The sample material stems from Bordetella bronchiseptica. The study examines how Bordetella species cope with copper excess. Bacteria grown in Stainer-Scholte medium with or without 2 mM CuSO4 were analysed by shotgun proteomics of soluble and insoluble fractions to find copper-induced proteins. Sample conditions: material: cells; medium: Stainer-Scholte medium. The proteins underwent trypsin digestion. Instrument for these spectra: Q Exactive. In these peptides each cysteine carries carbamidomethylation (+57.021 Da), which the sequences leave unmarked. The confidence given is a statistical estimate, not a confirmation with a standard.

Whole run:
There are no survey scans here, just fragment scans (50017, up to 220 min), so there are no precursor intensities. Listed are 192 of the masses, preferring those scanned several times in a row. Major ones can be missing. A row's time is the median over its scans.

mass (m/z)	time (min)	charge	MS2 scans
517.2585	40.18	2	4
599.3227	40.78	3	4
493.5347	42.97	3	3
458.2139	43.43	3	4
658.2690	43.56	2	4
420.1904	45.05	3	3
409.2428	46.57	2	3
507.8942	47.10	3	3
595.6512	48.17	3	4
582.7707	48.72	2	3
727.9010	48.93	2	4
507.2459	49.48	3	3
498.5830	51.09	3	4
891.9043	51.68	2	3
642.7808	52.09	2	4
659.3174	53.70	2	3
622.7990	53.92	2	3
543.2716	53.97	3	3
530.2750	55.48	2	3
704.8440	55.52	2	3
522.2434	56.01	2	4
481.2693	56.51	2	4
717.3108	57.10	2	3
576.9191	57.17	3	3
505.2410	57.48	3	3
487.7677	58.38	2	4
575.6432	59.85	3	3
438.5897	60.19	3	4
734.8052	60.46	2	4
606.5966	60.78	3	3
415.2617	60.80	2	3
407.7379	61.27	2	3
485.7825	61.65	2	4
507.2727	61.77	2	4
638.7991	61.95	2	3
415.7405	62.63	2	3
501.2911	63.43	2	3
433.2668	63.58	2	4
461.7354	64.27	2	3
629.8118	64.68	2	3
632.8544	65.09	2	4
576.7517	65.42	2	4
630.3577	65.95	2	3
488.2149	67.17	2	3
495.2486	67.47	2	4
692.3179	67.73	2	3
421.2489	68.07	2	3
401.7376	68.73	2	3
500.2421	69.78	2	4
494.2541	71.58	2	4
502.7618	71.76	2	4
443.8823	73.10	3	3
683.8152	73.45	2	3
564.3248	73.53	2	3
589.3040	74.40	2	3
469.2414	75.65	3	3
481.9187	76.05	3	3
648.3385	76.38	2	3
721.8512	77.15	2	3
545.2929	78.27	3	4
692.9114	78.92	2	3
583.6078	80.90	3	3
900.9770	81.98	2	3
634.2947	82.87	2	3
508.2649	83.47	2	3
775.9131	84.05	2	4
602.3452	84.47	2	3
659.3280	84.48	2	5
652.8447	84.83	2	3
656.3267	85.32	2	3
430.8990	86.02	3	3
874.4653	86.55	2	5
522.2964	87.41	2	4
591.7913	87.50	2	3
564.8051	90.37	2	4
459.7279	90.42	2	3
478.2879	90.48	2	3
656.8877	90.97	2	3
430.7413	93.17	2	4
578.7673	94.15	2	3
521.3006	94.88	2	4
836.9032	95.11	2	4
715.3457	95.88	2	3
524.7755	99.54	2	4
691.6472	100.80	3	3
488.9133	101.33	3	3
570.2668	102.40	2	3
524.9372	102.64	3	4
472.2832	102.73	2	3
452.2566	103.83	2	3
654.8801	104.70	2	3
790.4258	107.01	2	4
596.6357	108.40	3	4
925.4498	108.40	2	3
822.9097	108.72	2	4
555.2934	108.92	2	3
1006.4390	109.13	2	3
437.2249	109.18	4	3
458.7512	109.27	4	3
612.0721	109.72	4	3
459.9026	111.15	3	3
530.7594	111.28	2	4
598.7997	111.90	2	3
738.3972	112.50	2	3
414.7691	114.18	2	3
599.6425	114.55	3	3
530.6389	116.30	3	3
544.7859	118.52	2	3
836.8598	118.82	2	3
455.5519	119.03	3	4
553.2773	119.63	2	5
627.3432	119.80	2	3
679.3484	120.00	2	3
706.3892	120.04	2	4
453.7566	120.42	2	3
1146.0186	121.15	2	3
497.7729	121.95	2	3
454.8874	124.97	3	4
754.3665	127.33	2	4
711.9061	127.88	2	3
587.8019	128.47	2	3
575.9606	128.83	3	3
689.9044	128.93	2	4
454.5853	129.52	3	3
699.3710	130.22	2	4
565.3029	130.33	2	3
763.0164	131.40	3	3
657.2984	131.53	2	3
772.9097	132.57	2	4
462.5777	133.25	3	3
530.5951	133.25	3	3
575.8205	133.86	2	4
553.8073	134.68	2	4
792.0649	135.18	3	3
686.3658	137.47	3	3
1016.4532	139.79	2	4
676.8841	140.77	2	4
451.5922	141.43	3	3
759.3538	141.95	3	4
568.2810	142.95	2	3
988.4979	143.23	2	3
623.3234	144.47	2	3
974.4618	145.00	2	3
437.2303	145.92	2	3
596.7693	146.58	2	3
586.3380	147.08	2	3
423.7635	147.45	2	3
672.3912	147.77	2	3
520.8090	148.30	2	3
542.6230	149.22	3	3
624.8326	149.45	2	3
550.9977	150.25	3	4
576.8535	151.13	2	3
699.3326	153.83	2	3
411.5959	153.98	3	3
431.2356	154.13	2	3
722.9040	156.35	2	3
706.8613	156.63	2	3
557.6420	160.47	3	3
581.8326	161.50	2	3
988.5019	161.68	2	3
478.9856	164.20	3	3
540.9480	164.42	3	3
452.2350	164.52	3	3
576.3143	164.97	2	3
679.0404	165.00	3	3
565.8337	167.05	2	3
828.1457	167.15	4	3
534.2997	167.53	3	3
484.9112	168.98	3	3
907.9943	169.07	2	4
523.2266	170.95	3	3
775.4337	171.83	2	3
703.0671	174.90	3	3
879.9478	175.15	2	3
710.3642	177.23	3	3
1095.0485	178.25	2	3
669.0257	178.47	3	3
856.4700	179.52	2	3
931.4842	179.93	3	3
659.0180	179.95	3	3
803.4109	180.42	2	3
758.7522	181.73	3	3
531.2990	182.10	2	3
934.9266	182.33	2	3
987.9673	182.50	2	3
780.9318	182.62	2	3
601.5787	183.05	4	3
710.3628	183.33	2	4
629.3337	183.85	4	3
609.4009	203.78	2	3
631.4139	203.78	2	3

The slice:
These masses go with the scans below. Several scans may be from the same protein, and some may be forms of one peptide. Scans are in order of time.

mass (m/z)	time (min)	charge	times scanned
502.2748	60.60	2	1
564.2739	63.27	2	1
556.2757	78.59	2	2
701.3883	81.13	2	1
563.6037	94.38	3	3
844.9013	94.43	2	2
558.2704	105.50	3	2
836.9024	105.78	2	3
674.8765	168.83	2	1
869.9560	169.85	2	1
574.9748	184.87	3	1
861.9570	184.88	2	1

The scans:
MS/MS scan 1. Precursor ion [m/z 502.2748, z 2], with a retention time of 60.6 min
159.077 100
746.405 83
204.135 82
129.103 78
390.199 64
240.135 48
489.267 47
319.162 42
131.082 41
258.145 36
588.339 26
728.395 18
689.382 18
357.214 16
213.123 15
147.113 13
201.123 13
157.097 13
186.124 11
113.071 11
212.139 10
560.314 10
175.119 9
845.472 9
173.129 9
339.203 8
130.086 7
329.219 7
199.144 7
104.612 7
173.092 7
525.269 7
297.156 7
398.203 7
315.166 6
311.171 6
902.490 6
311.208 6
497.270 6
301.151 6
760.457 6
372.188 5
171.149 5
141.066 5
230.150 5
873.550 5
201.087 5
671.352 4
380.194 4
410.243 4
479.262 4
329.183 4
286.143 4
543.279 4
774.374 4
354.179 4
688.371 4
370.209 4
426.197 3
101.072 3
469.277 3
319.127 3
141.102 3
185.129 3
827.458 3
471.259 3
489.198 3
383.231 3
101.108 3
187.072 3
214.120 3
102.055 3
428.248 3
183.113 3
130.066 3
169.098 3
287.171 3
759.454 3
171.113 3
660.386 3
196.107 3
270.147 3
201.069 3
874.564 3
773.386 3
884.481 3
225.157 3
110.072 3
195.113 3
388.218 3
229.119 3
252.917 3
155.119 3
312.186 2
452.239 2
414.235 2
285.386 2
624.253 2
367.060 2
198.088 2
Peptide matches:
#1 TGVGTVVADGK (confident)
Source protein: Coenzyme A transferase subunit (BB3717, A0A0H3LSG7)
Assignments:
101.108 → immonium K
129.103 → y1-H2O
130.086 → y1-NH3
131.082 → a2
141.066 → b2-H2O
147.113 → y1
157.097 → internal GV
159.077 → b2
171.113 → internal VA
171.149 → internal VV-CO
173.129 → internal TV-CO
183.113 → internal TV-H2O
186.124 → y2-H2O
187.072 → internal AD
199.144 → internal VV
201.123 → internal TV
204.135 → y2
214.120 → internal GVG
230.150 → a3
240.135 → b3-H2O
258.145 → b3
287.171 → a4
297.156 → b4-H2O
301.151 → y3-H2O
315.166 → b4
319.162 → y3
357.214 → internal VGTV
372.188 → y4-H2O
390.199 → y4
398.203 → b5-H2O
414.235 → y9-H2O++
471.259 → y5-H2O
489.267 → y5
497.270 → b6-H2O
588.339 → y6
689.382 → y7
728.395 → y8-H2O
746.405 → y8
827.458 → y9-H2O
845.472 → y9
884.481 → y10-H2O
902.490 → y10

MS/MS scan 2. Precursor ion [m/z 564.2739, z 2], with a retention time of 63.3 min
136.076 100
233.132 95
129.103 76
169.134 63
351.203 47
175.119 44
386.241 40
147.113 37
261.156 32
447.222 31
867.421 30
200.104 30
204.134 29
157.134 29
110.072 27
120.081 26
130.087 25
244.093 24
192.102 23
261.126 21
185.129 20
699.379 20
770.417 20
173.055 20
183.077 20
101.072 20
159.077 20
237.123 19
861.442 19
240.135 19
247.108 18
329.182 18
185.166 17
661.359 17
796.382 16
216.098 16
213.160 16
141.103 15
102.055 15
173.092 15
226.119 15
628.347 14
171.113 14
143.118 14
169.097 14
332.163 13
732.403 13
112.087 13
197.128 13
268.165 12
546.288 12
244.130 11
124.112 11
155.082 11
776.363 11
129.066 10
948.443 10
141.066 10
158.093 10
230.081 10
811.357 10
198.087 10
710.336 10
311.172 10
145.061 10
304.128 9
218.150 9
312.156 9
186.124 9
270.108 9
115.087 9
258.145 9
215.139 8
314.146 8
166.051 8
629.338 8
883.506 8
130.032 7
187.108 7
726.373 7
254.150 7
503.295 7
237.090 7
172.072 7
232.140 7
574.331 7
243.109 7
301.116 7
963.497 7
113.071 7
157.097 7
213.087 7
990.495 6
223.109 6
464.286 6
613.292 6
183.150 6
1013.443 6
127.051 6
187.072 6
Peptide matches:
#1 M[Oxidation]IASYVGENK (confident)
Source protein: Coenzyme A transferase subunit (BB3717, A0A0H3LSG7)
Assignments:
102.055 → immonium E
129.103 → y1-H2O
130.087 → y1-NH3
136.076 → immonium Y
147.113 → y1
197.128 → b2-CH4SO
233.132 → a2
244.130 → y2-NH3
261.126 → b2
261.156 → y2
268.165 → b3-CH4SO
301.116 → internal GEN
332.163 → b3
447.222 → y4
546.288 → y5
796.382 → y7
867.421 → y8

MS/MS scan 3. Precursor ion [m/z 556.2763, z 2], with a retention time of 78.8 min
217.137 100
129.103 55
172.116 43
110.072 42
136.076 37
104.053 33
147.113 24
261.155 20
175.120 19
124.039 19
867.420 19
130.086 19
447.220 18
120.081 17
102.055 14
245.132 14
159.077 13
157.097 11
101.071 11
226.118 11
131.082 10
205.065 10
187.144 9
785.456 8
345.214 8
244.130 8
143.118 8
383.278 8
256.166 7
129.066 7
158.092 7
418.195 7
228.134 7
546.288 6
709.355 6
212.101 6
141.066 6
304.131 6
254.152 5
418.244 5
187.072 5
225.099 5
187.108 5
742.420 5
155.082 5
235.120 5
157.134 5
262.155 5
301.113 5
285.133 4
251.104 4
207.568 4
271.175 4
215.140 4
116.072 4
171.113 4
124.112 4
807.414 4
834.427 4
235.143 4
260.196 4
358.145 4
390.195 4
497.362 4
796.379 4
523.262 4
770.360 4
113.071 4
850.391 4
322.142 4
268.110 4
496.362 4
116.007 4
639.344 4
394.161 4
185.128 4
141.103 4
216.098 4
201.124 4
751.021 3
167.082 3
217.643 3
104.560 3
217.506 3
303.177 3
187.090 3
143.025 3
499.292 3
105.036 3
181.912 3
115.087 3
Against scan 2, the neutral mass is about 16.00 Da lighter. The peaks in common include scan 2's y1, y2, y4, y5, y7 and y8. Moved by the same mass: scan 2's b2 to 245.132.
Peptide matches:
#1 MIASYVGENK (confident)
Source protein: Coenzyme A transferase subunit (BB3717, A0A0H3LSG7)
Assignments:
102.055 → immonium E
104.053 → immonium M
129.103 → y1-H2O
130.086 → y1-NH3
136.076 → immonium Y
147.113 → y1
217.137 → a2
244.130 → y2-NH3
245.132 → b2
261.155 → y2
301.113 → internal GEN
304.131 → internal ASY-H2O
322.142 → internal ASY
390.195 → y3
447.220 → y4
546.288 → y5
709.355 → y6
796.379 → y7
850.391 → y8-NH3
867.420 → y8

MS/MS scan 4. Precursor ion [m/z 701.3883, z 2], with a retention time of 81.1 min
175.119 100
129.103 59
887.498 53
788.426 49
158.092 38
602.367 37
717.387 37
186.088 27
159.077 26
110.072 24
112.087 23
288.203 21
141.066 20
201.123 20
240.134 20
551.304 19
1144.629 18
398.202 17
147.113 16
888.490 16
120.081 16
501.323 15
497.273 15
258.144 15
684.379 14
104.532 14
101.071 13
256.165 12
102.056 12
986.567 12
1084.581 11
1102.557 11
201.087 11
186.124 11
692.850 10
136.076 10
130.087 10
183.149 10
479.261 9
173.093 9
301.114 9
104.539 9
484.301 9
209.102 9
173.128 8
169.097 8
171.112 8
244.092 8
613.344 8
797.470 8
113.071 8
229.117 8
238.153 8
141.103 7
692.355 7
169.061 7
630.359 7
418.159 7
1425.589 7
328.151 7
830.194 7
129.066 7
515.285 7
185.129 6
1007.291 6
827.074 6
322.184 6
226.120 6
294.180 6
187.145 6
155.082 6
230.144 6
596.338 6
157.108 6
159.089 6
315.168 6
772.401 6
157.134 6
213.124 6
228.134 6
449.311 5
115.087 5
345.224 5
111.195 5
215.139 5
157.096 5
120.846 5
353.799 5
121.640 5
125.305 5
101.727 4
Compared with scan 1, the neutral mass is about 398.23 Da heavier. Recurring here: that scan's b2, b3 and b4. Moved by the same mass: that scan's y2 to 602.367 (y5 here), y3 to 717.387 (y6 here), y4 to 788.426 (y7 here), y5 to 887.498 (y8 here), y6 to 986.567 (y9 here).
Peptide matches:
#1 TGVGTVVADGKEIR (confident)
Source protein: Coenzyme A transferase subunit (BB3717, A0A0H3LSG7)
Assignments:
102.056 → immonium E
112.087 → immonium R-NH3
129.103 → internal GV-CO
141.066 → b2-H2O
157.096 → internal GV
157.108 → y1-H2O
158.092 → y1-NH3
159.077 → b2
171.112 → internal VA
173.128 → internal TV-CO
175.119 → y1
186.124 → internal GK
201.123 → internal TV
240.134 → b3-H2O
244.092 → internal ADG
258.144 → b3
288.203 → y2
315.168 → b4
398.202 → b5-H2O
497.273 → b6-H2O
515.285 → b6
596.338 → b7-H2O
602.367 → y5
613.344 → y12-H2O++
717.387 → y6
788.426 → y7
887.498 → y8
986.567 → y9
1144.629 → y11

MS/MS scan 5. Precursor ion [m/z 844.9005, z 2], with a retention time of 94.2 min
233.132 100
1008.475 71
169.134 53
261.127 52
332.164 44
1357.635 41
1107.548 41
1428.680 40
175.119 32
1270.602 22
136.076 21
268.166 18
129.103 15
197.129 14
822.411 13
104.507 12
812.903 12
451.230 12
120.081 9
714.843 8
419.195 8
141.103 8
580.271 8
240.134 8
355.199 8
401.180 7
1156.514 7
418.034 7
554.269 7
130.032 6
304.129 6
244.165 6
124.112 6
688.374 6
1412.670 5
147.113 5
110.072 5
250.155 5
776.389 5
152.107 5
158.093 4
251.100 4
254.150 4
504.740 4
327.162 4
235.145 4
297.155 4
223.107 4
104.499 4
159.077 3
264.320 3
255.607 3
Relative to scan 2, the neutral mass is about 561.25 Da heavier. Shared peaks include scan 2's b2 and b3. Shifted by that mass: scan 2's y2 to 822.411 (y6 here), y4 to 1008.475 (y8 here), y5 to 1107.548 (y9 here), y7 to 1357.635 (y11 here), y8 to 1428.680 (y12 here).
Peptide matches:
#1 M[Oxidation]IASYVGENKEFER (confident)
Source protein: Coenzyme A transferase subunit (BB3717, A0A0H3LSG7)
Assignments:
120.081 → immonium F
136.076 → immonium Y
158.093 → y1-NH3
159.077 → internal AS
175.119 → y1
197.129 → b2-CH4SO
233.132 → a2
261.127 → b2
268.166 → b3-CH4SO
332.164 → b3
355.199 → b4-CH4SO
401.180 → b4-H2O
419.195 → b4
451.230 → y3
504.740 → y8++
554.269 → y9++
580.271 → y4
714.843 → y12++
812.903 → precursor-CH4SO++
822.411 → y6
1008.475 → y8
1107.548 → y9
1270.602 → y10
1357.635 → y11
1428.680 → y12

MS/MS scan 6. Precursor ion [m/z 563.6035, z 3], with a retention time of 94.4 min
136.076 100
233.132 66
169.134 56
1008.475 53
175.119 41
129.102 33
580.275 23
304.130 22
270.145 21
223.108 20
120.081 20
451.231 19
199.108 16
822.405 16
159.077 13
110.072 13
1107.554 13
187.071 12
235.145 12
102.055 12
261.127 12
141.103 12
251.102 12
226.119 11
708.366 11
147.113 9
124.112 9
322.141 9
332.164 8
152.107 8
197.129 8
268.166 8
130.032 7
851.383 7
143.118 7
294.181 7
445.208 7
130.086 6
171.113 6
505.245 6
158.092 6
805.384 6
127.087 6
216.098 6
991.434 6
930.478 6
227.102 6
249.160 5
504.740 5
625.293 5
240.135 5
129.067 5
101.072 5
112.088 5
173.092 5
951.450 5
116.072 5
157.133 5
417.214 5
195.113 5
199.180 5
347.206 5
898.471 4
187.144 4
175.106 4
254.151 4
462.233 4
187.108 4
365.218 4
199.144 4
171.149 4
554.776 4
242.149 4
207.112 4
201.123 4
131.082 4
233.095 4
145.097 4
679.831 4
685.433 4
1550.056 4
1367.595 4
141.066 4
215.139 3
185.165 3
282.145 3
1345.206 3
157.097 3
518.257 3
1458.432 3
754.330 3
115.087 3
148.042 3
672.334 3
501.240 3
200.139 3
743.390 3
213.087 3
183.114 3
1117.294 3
Same neutral mass as scan 5, in a different charge state and at about the same time. Shared peaks include scan 5's b3, y1, y3, y4, y6, y8, y8++ and y9.
Peptide matches:
#1 M[Oxidation]IASYVGENKEFER (confident)
Source protein: Coenzyme A transferase subunit (BB3717, A0A0H3LSG7)
Assignments:
102.055 → immonium E
112.088 → immonium R-NH3
120.081 → immonium F
129.102 → internal VG-CO
131.082 → internal AS-CO
136.076 → immonium Y
141.066 → internal AS-H2O
157.097 → internal VG
158.092 → y1-NH3
159.077 → internal AS
175.119 → y1
187.071 → internal GE
197.129 → b2-CH4SO
223.108 → internal SY-CO
226.119 → y3++
233.132 → a2
251.102 → internal SY
261.127 → b2
268.166 → b3-CH4SO
304.130 → internal ASY-H2O
322.141 → internal ASY
332.164 → b3
451.231 → y3
504.740 → y8++
505.245 → y8++ 13C
518.257 → b5-CH4SO
580.275 → y4
708.366 → y5
805.384 → y6-NH3
822.405 → y6
951.450 → y7
1008.475 → y8
1107.554 → y9

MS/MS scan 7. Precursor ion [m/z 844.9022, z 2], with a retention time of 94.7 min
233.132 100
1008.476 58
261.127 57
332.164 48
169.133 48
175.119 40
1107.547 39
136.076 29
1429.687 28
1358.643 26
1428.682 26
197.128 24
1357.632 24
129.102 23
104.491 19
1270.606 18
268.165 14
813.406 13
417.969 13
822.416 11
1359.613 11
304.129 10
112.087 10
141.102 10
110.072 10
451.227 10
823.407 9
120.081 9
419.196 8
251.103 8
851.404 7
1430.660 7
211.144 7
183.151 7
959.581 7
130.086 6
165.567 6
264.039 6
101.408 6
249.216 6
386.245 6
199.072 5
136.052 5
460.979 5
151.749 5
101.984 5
The same neutral mass as scan 6, at another charge and at about the same time. The peaks in common include that scan's b2, b3, y1, y3, y6, y8 and y9.
Peptide matches:
#1 M[Oxidation]IASYVGENKEFER (confident)
Source protein: Coenzyme A transferase subunit (BB3717, A0A0H3LSG7)
Assignments:
112.087 → immonium R-NH3
120.081 → immonium F
136.076 → immonium Y
175.119 → y1
197.128 → b2-CH4SO
233.132 → a2
251.103 → internal SY
261.127 → b2
268.165 → b3-CH4SO
332.164 → b3
419.196 → b4
451.227 → y3
822.416 → y6
1008.476 → y8
1107.547 → y9
1270.606 → y10
1357.632 → y11
1358.643 → y11 13C
1428.682 → y12
1429.687 → y12 13C

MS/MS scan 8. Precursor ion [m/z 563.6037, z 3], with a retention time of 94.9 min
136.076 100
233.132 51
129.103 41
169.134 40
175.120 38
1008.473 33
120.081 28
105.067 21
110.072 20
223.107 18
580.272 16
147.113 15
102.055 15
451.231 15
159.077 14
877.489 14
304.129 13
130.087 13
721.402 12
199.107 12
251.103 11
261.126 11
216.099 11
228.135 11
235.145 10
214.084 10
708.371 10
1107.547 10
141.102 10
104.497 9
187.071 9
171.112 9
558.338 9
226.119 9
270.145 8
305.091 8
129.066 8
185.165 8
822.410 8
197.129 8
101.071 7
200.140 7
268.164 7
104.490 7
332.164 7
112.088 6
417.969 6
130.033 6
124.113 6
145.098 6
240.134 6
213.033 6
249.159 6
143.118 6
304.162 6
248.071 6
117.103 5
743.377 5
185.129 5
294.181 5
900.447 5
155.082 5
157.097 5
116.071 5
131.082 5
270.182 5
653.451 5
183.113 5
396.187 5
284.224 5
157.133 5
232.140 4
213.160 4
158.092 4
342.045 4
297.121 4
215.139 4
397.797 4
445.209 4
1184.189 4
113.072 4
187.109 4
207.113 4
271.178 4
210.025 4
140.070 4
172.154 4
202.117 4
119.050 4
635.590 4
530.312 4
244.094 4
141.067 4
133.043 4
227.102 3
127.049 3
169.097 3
The same neutral mass as scan 7, at another charge and at about the same time. Recurring here: scan 7's b2, b3, y1, y3, y6, y8 and y9.
Peptide matches:
#1 M[Oxidation]IASYVGENKEFER (confident)
Source protein: Coenzyme A transferase subunit (BB3717, A0A0H3LSG7)
Assignments:
102.055 → immonium E
112.088 → immonium R-NH3
120.081 → immonium F
136.076 → immonium Y
158.092 → y1-NH3
175.120 → y1
197.129 → b2-CH4SO
226.119 → y3++
233.132 → a2
261.126 → b2
268.164 → b3-CH4SO
304.162 → y2
332.164 → b3
451.231 → y3
580.272 → y4
708.371 → y5
822.410 → y6
1008.473 → y8
1107.547 → y9

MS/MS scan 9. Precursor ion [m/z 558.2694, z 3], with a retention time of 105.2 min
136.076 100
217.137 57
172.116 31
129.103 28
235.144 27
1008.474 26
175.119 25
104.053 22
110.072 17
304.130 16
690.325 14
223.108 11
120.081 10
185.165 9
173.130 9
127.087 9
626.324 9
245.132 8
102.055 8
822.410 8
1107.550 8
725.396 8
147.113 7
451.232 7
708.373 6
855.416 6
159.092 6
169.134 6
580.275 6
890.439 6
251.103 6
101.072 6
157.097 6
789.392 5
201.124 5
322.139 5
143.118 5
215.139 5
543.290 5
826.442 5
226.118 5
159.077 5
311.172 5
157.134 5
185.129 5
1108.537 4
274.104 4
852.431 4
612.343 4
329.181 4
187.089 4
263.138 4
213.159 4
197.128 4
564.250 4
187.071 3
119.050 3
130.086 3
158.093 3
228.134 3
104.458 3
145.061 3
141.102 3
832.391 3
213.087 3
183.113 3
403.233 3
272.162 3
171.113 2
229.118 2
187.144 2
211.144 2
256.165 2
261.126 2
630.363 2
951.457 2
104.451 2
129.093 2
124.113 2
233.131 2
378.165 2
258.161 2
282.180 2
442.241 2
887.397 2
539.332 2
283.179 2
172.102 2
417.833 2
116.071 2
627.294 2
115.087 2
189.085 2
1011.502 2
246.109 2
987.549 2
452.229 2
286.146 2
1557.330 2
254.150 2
Against scan 5, the neutral mass is about 16.00 Da lighter. Recurring here: scan 5's y1, y3, y4, y6, y8 and y9. Shifted by that mass: that scan's b2 to 245.132.
Peptide matches:
#1 MIASYVGENKEFER (confident)
Source protein: Coenzyme A transferase subunit (BB3717, A0A0H3LSG7)
Assignments:
102.055 → immonium E
104.053 → immonium M
120.081 → immonium F
129.103 → internal VG-CO
136.076 → immonium Y
157.097 → internal VG
157.134 → internal IA-CO
158.093 → y1-NH3
159.077 → internal AS
175.119 → y1
185.129 → internal IA
187.071 → internal GE
217.137 → a2
223.108 → internal SY-CO
226.118 → y3++
235.144 → internal YV-CO
245.132 → b2
251.103 → internal SY
254.150 → internal IAS-H2O
263.138 → internal YV
272.162 → internal IAS
286.146 → y2-H2O
304.130 → internal ASY-H2O
322.139 → internal ASY
451.232 → y3
580.275 → y4
627.294 → y10-NH3++
708.373 → y5
822.410 → y6
951.457 → y7
1008.474 → y8
1107.550 → y9

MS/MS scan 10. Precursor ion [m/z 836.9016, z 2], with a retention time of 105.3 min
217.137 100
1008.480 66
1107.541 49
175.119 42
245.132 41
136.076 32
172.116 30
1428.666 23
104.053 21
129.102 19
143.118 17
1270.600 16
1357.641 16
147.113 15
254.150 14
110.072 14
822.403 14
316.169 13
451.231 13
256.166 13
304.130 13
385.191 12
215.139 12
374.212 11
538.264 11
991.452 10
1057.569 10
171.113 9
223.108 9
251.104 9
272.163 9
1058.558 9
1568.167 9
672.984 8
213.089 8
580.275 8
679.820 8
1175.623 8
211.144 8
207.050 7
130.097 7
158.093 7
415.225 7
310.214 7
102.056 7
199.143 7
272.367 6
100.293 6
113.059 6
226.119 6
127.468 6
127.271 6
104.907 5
The same neutral mass as scan 9, at another charge and at about the same time. Recurring here: scan 9's b2, y1, y3, y4, y6, y8 and y9.
Peptide matches:
#1 MIASYVGENKEFER (confident)
Source protein: Coenzyme A transferase subunit (BB3717, A0A0H3LSG7)
Assignments:
102.056 → immonium E
104.053 → immonium M
136.076 → immonium Y
158.093 → y1-NH3
175.119 → y1
217.137 → a2
223.108 → internal SY-CO
245.132 → b2
251.104 → internal SY
254.150 → internal IAS-H2O
272.163 → internal IAS
316.169 → b3
385.191 → b4-H2O
451.231 → y3
538.264 → b10-H2O++
580.275 → y4
822.403 → y6
991.452 → y8-NH3
1008.480 → y8
1107.541 → y9
1270.600 → y10
1357.641 → y11
1428.666 → y12

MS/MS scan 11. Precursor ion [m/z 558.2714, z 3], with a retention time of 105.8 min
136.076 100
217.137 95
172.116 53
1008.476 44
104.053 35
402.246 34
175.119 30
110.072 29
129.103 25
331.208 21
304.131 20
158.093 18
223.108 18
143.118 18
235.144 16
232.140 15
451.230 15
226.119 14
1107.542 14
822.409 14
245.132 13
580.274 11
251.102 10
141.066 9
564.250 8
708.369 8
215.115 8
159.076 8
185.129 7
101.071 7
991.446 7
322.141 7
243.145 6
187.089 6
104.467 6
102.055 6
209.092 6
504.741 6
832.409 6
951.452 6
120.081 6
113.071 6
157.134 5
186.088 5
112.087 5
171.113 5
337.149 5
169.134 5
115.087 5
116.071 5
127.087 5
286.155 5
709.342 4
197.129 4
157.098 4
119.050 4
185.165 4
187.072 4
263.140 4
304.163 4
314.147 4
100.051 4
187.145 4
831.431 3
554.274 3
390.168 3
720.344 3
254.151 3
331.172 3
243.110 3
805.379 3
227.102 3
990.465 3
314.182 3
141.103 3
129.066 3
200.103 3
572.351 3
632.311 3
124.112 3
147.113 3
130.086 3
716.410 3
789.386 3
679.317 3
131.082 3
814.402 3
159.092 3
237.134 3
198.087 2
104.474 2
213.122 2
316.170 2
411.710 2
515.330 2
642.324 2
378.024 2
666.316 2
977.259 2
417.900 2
The same neutral mass as scan 10, at another charge. The peaks in common include that scan's b2, b3, y1, y3, y4, y6, y8 and y9.
Peptide matches:
#1 MIASYVGENKEFER (confident)
Source protein: Coenzyme A transferase subunit (BB3717, A0A0H3LSG7)
Assignments:
102.055 → immonium E
104.053 → immonium M
112.087 → immonium R-NH3
120.081 → immonium F
129.103 → internal VG-CO
131.082 → internal AS-CO
136.076 → immonium Y
141.066 → internal AS-H2O
157.098 → internal VG
157.134 → internal IA-CO
158.093 → y1-NH3
159.076 → internal AS
175.119 → y1
185.129 → internal IA
187.072 → internal GE
217.137 → a2
223.108 → internal SY-CO
226.119 → y3++
235.144 → internal YV-CO
243.145 → internal NK
245.132 → b2
251.102 → internal SY
263.140 → internal YV
286.155 → y2-H2O
304.131 → internal ASY-H2O
304.163 → y2
316.170 → b3
322.141 → internal ASY
411.710 → y6++
451.230 → y3
504.741 → y8++
554.274 → y9++
580.274 → y4
679.317 → y11++
708.369 → y5
805.379 → y6-NH3
822.409 → y6
951.452 → y7
990.465 → y8-H2O
991.446 → y8-NH3
1008.476 → y8
1107.542 → y9

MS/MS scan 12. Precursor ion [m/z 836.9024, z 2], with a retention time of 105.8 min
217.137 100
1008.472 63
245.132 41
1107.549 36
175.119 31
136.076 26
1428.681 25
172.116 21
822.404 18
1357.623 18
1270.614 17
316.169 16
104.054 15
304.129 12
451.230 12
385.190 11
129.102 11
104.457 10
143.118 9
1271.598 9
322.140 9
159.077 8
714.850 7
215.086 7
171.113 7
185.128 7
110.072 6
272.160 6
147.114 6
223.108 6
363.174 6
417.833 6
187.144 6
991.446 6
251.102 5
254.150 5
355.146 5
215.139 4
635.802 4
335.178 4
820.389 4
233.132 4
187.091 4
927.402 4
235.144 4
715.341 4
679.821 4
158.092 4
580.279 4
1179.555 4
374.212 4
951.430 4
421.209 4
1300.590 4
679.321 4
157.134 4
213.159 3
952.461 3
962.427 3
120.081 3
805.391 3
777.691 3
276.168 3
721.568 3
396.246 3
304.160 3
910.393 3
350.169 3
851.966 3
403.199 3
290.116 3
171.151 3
Same precursor as scan 10. The peaks in common include scan 10's y3, y4, y6, y8, y9, y10, y11 and y12.
Peptide matches:
#1 MIASYVGENKEFER (confident)
Source protein: Coenzyme A transferase subunit (BB3717, A0A0H3LSG7)
Assignments:
104.054 → immonium M
120.081 → immonium F
136.076 → immonium Y
157.134 → internal IA-CO
158.092 → y1-NH3
159.077 → internal AS
175.119 → y1
185.128 → internal IA
217.137 → a2
223.108 → internal SY-CO
245.132 → b2
251.102 → internal SY
254.150 → internal IAS-H2O
272.160 → internal IAS
304.129 → internal ASY-H2O
304.160 → y2
316.169 → b3
322.140 → internal ASY
350.169 → internal SYV
385.190 → b4-H2O
403.199 → b4
421.209 → internal ASYV
451.230 → y3
580.279 → y4
635.802 → y10++
679.321 → y11++
679.821 → y11++ 13C
714.850 → y12++
805.391 → y6-NH3
822.404 → y6
991.446 → y8-NH3
1008.472 → y8
1107.549 → y9
1270.614 → y10
1357.623 → y11
1428.681 → y12

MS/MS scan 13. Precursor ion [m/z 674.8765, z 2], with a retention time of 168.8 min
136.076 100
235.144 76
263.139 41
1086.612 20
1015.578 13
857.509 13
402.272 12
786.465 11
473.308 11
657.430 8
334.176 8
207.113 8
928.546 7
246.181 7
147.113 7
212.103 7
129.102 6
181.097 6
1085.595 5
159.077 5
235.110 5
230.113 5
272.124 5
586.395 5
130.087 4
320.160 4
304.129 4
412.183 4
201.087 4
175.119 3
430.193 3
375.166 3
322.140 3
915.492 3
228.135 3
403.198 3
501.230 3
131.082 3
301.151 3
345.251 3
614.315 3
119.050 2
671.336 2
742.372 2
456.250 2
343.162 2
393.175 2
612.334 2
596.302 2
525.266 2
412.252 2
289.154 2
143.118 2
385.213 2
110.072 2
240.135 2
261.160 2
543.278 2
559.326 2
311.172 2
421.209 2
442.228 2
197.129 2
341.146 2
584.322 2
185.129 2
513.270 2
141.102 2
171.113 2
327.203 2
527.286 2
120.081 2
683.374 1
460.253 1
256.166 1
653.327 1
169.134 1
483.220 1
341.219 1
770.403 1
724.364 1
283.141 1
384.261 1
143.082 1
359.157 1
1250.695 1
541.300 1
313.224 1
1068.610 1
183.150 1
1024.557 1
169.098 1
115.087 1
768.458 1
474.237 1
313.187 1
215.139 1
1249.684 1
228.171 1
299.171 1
Peptide matches:
#1 VYASAAEALAGVVK (confident)
Source protein: Coenzyme A transferase subunit (BB3717, A0A0H3LSG7)
Assignments:
115.087 → internal AA-CO
129.102 → y1-H2O
130.087 → y1-NH3
131.082 → internal AS-CO
136.076 → immonium Y
143.082 → internal AA
147.113 → y1
159.077 → internal AS
185.129 → internal AL
201.087 → internal AE
207.113 → internal YA-CO
212.103 → internal ASA-H2O
228.135 → internal AGV
228.171 → y2-H2O
230.113 → internal ASA
235.110 → internal YA
235.144 → a2
246.181 → y2
256.166 → internal ALA
263.139 → b2
272.124 → internal AAE
301.151 → internal ASAA
304.129 → internal YAS-H2O
313.187 → internal ALAG
322.140 → internal YAS
327.203 → internal AGVV
334.176 → b3
341.219 → internal LAGV
343.162 → internal AAEA
345.251 → y3
359.157 → internal SAAE
384.261 → y4-H2O
393.175 → internal YASA
402.272 → y4
403.198 → b4-H2O
421.209 → b4
473.308 → y5
474.237 → b5-H2O
586.395 → y6
657.430 → y7
768.458 → y8-H2O
786.465 → y8
857.509 → y9
928.546 → y10
1015.578 → y11
1068.610 → y12-H2O
1086.612 → y12
1249.684 → y13
1250.695 → y13 13C
Likely co-fragmented peptide: YVGLEGAVVGIDR, charge 2, m/z 674.37; its peaks: y1 175.119, b3 320.160, y4 460.253, y9 915.492, y11 1085.595

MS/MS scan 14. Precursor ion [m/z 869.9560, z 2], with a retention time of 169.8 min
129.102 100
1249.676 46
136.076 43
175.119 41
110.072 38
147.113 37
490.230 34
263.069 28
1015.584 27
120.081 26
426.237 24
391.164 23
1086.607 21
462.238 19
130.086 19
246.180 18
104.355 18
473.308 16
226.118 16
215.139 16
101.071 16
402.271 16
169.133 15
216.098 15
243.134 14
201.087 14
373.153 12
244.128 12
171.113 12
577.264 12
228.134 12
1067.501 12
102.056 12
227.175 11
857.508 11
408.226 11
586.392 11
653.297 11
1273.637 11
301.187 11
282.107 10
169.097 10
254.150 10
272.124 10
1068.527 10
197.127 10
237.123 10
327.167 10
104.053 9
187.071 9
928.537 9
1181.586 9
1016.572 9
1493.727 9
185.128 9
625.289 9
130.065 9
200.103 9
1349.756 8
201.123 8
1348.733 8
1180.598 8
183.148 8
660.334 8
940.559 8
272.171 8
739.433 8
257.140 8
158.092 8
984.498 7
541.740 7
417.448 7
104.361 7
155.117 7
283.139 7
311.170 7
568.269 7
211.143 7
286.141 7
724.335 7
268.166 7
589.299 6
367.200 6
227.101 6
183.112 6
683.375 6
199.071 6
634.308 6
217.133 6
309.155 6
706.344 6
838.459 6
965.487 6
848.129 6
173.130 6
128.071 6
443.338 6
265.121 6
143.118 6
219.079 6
Against scan 13, the neutral mass is about 390.16 Da heavier. Recurring here: that scan's y4, y5, y6, y9, y10, y11, y12 and y13. Moved by the same mass: scan 13's b2 to 653.297 (b5 here), b3 to 724.335 (b6 here).
Peptide matches:
#1 M[Oxidation]DKVYASAAEALAGVVK (confident)
Source protein: Coenzyme A transferase subunit (BB3717, A0A0H3LSG7)
Assignments:
102.056 → immonium E
104.053 → immonium M
129.102 → y1-H2O
130.086 → y1-NH3
136.076 → immonium Y
147.113 → y1
199.071 → b2-CH4SO
228.134 → internal AGV
246.180 → y2
263.069 → b2
272.124 → internal AAE
327.167 → b3-CH4SO
373.153 → b3-H2O
391.164 → b3
402.271 → y4
426.237 → b4-CH4SO
462.238 → a4
473.308 → y5
490.230 → b4
541.740 → b10++
577.264 → b11++
586.392 → y6
589.299 → b5-CH4SO
625.289 → b12-NH3++
653.297 → b5
660.334 → b6-CH4SO
724.335 → b6
857.508 → y9
928.537 → y10
1015.584 → y11
1086.607 → y12
1249.676 → y13
1273.637 → b13-CH4SO
1348.733 → y14
1493.727 → b15

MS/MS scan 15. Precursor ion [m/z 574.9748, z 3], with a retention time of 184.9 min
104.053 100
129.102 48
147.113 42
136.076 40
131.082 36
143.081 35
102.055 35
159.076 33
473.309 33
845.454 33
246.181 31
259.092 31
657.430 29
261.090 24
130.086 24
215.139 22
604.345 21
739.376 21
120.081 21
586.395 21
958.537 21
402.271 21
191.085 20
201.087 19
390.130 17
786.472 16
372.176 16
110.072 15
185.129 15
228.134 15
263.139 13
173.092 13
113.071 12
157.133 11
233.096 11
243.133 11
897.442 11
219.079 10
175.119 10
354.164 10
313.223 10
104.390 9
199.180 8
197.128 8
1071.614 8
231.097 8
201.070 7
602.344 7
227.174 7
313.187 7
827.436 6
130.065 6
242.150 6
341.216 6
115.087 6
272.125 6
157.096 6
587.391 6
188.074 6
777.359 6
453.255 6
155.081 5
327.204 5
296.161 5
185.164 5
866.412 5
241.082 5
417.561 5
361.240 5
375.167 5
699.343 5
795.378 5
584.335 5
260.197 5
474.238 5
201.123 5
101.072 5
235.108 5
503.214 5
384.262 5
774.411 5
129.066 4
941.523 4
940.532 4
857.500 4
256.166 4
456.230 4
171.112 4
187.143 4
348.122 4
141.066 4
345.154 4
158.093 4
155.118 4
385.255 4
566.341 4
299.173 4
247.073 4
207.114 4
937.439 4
Compared with scan 14, the neutral mass is about 15.99 Da lighter. Shared peaks include that scan's y1, y2, y4, y5, y6 and y9. Moved by the same mass: that scan's b2 to 247.073, b3 to 375.167, b4 to 474.238.
Peptide matches:
#1 MDKVYASAAEALAGVVK (confident)
Source protein: Coenzyme A transferase subunit (BB3717, A0A0H3LSG7)
Assignments:
102.055 → immonium E
104.053 → immonium M
129.102 → y1-H2O
130.086 → y1-NH3
136.076 → immonium Y
147.113 → y1
219.079 → a2
228.134 → internal AGV
242.150 → internal LAG
246.181 → y2
247.073 → b2
256.166 → internal ALA
272.125 → internal AAE
313.187 → internal ALAG
327.204 → internal AGVV
341.216 → internal LAGV
375.167 → b3
384.262 → y4-H2O
402.271 → y4
456.230 → b4-H2O
473.309 → y5
474.238 → b4
586.395 → y6
657.430 → y7
739.376 → b15++
777.359 → b7-H2O
786.472 → y8
795.378 → b7
857.500 → y9
866.412 → b8
937.439 → b9

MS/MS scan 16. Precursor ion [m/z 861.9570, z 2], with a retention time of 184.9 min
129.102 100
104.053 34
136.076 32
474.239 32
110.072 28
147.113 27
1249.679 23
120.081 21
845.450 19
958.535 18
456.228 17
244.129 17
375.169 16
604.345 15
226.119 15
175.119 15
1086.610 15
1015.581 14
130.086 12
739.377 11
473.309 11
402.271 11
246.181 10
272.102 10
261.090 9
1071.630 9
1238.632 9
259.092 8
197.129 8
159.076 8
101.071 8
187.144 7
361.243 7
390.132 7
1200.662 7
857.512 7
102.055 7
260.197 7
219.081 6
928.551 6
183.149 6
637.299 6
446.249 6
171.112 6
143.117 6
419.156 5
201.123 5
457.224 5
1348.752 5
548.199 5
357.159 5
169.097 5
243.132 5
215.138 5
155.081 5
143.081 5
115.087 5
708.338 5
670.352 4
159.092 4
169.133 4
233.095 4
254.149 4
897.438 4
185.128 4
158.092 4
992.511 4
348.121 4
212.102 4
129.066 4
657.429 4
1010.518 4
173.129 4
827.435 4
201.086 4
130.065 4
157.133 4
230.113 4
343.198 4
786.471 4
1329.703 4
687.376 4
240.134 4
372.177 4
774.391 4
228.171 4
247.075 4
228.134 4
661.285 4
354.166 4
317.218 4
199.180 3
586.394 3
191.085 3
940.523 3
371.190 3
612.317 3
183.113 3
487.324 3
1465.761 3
Same neutral mass as scan 15, at another charge and at about the same time. Recurring here: that scan's y1, y2, y4, y5, y6, y7, y8 and y9.
Peptide matches:
#1 MDKVYASAAEALAGVVK (confident)
Source protein: Coenzyme A transferase subunit (BB3717, A0A0H3LSG7)
Assignments:
102.055 → immonium E
104.053 → immonium M
129.102 → y1-H2O
130.086 → y1-NH3
136.076 → immonium Y
147.113 → y1
212.102 → internal ASA-H2O
219.081 → a2
228.134 → internal AGV
228.171 → y2-H2O
230.113 → internal ASA
246.181 → y2
247.075 → b2
343.198 → internal DKV
357.159 → b3-H2O
375.169 → b3
402.271 → y4
456.228 → b4-H2O
473.309 → y5
474.239 → b4
586.394 → y6
637.299 → b5
657.429 → y7
708.338 → b6
739.377 → b15++
786.471 → y8
857.512 → y9
928.551 → y10
1015.581 → y11
1086.610 → y12
1249.679 → y13
1348.752 → y14

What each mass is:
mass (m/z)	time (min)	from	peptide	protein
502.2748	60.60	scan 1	TGVGTVVADGK	Coenzyme A transferase subunit (A0A0H3LSG7)
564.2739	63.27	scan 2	M[Oxidation]IASYVGENK	Coenzyme A transferase subunit (A0A0H3LSG7)
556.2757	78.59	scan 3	MIASYVGENK	Coenzyme A transferase subunit (A0A0H3LSG7)
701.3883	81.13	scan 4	TGVGTVVADGKEIR	Coenzyme A transferase subunit (A0A0H3LSG7)
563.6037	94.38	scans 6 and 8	M[Oxidation]IASYVGENKEFER	Coenzyme A transferase subunit (A0A0H3LSG7)
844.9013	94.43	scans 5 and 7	M[Oxidation]IASYVGENKEFER	Coenzyme A transferase subunit (A0A0H3LSG7)
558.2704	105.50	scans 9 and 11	MIASYVGENKEFER	Coenzyme A transferase subunit (A0A0H3LSG7)
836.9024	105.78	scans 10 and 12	MIASYVGENKEFER	Coenzyme A transferase subunit (A0A0H3LSG7)
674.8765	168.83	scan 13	VYASAAEALAGVVK	Coenzyme A transferase subunit (A0A0H3LSG7)
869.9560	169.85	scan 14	M[Oxidation]DKVYASAAEALAGVVK	Coenzyme A transferase subunit (A0A0H3LSG7)
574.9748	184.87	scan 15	MDKVYASAAEALAGVVK	Coenzyme A transferase subunit (A0A0H3LSG7)
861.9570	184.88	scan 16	MDKVYASAAEALAGVVK	Coenzyme A transferase subunit (A0A0H3LSG7)

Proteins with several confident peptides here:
- Scans 1, 2, 3, 4, 5, 6, 7, 8, 9, 10, 11, 12, 13, 14, 15 and 16: 6 peptides of Coenzyme A transferase subunit (BB3717, A0A0H3LSG7). These scans cover residues 1-17, 74-87 and 122-135 of its 232 residues.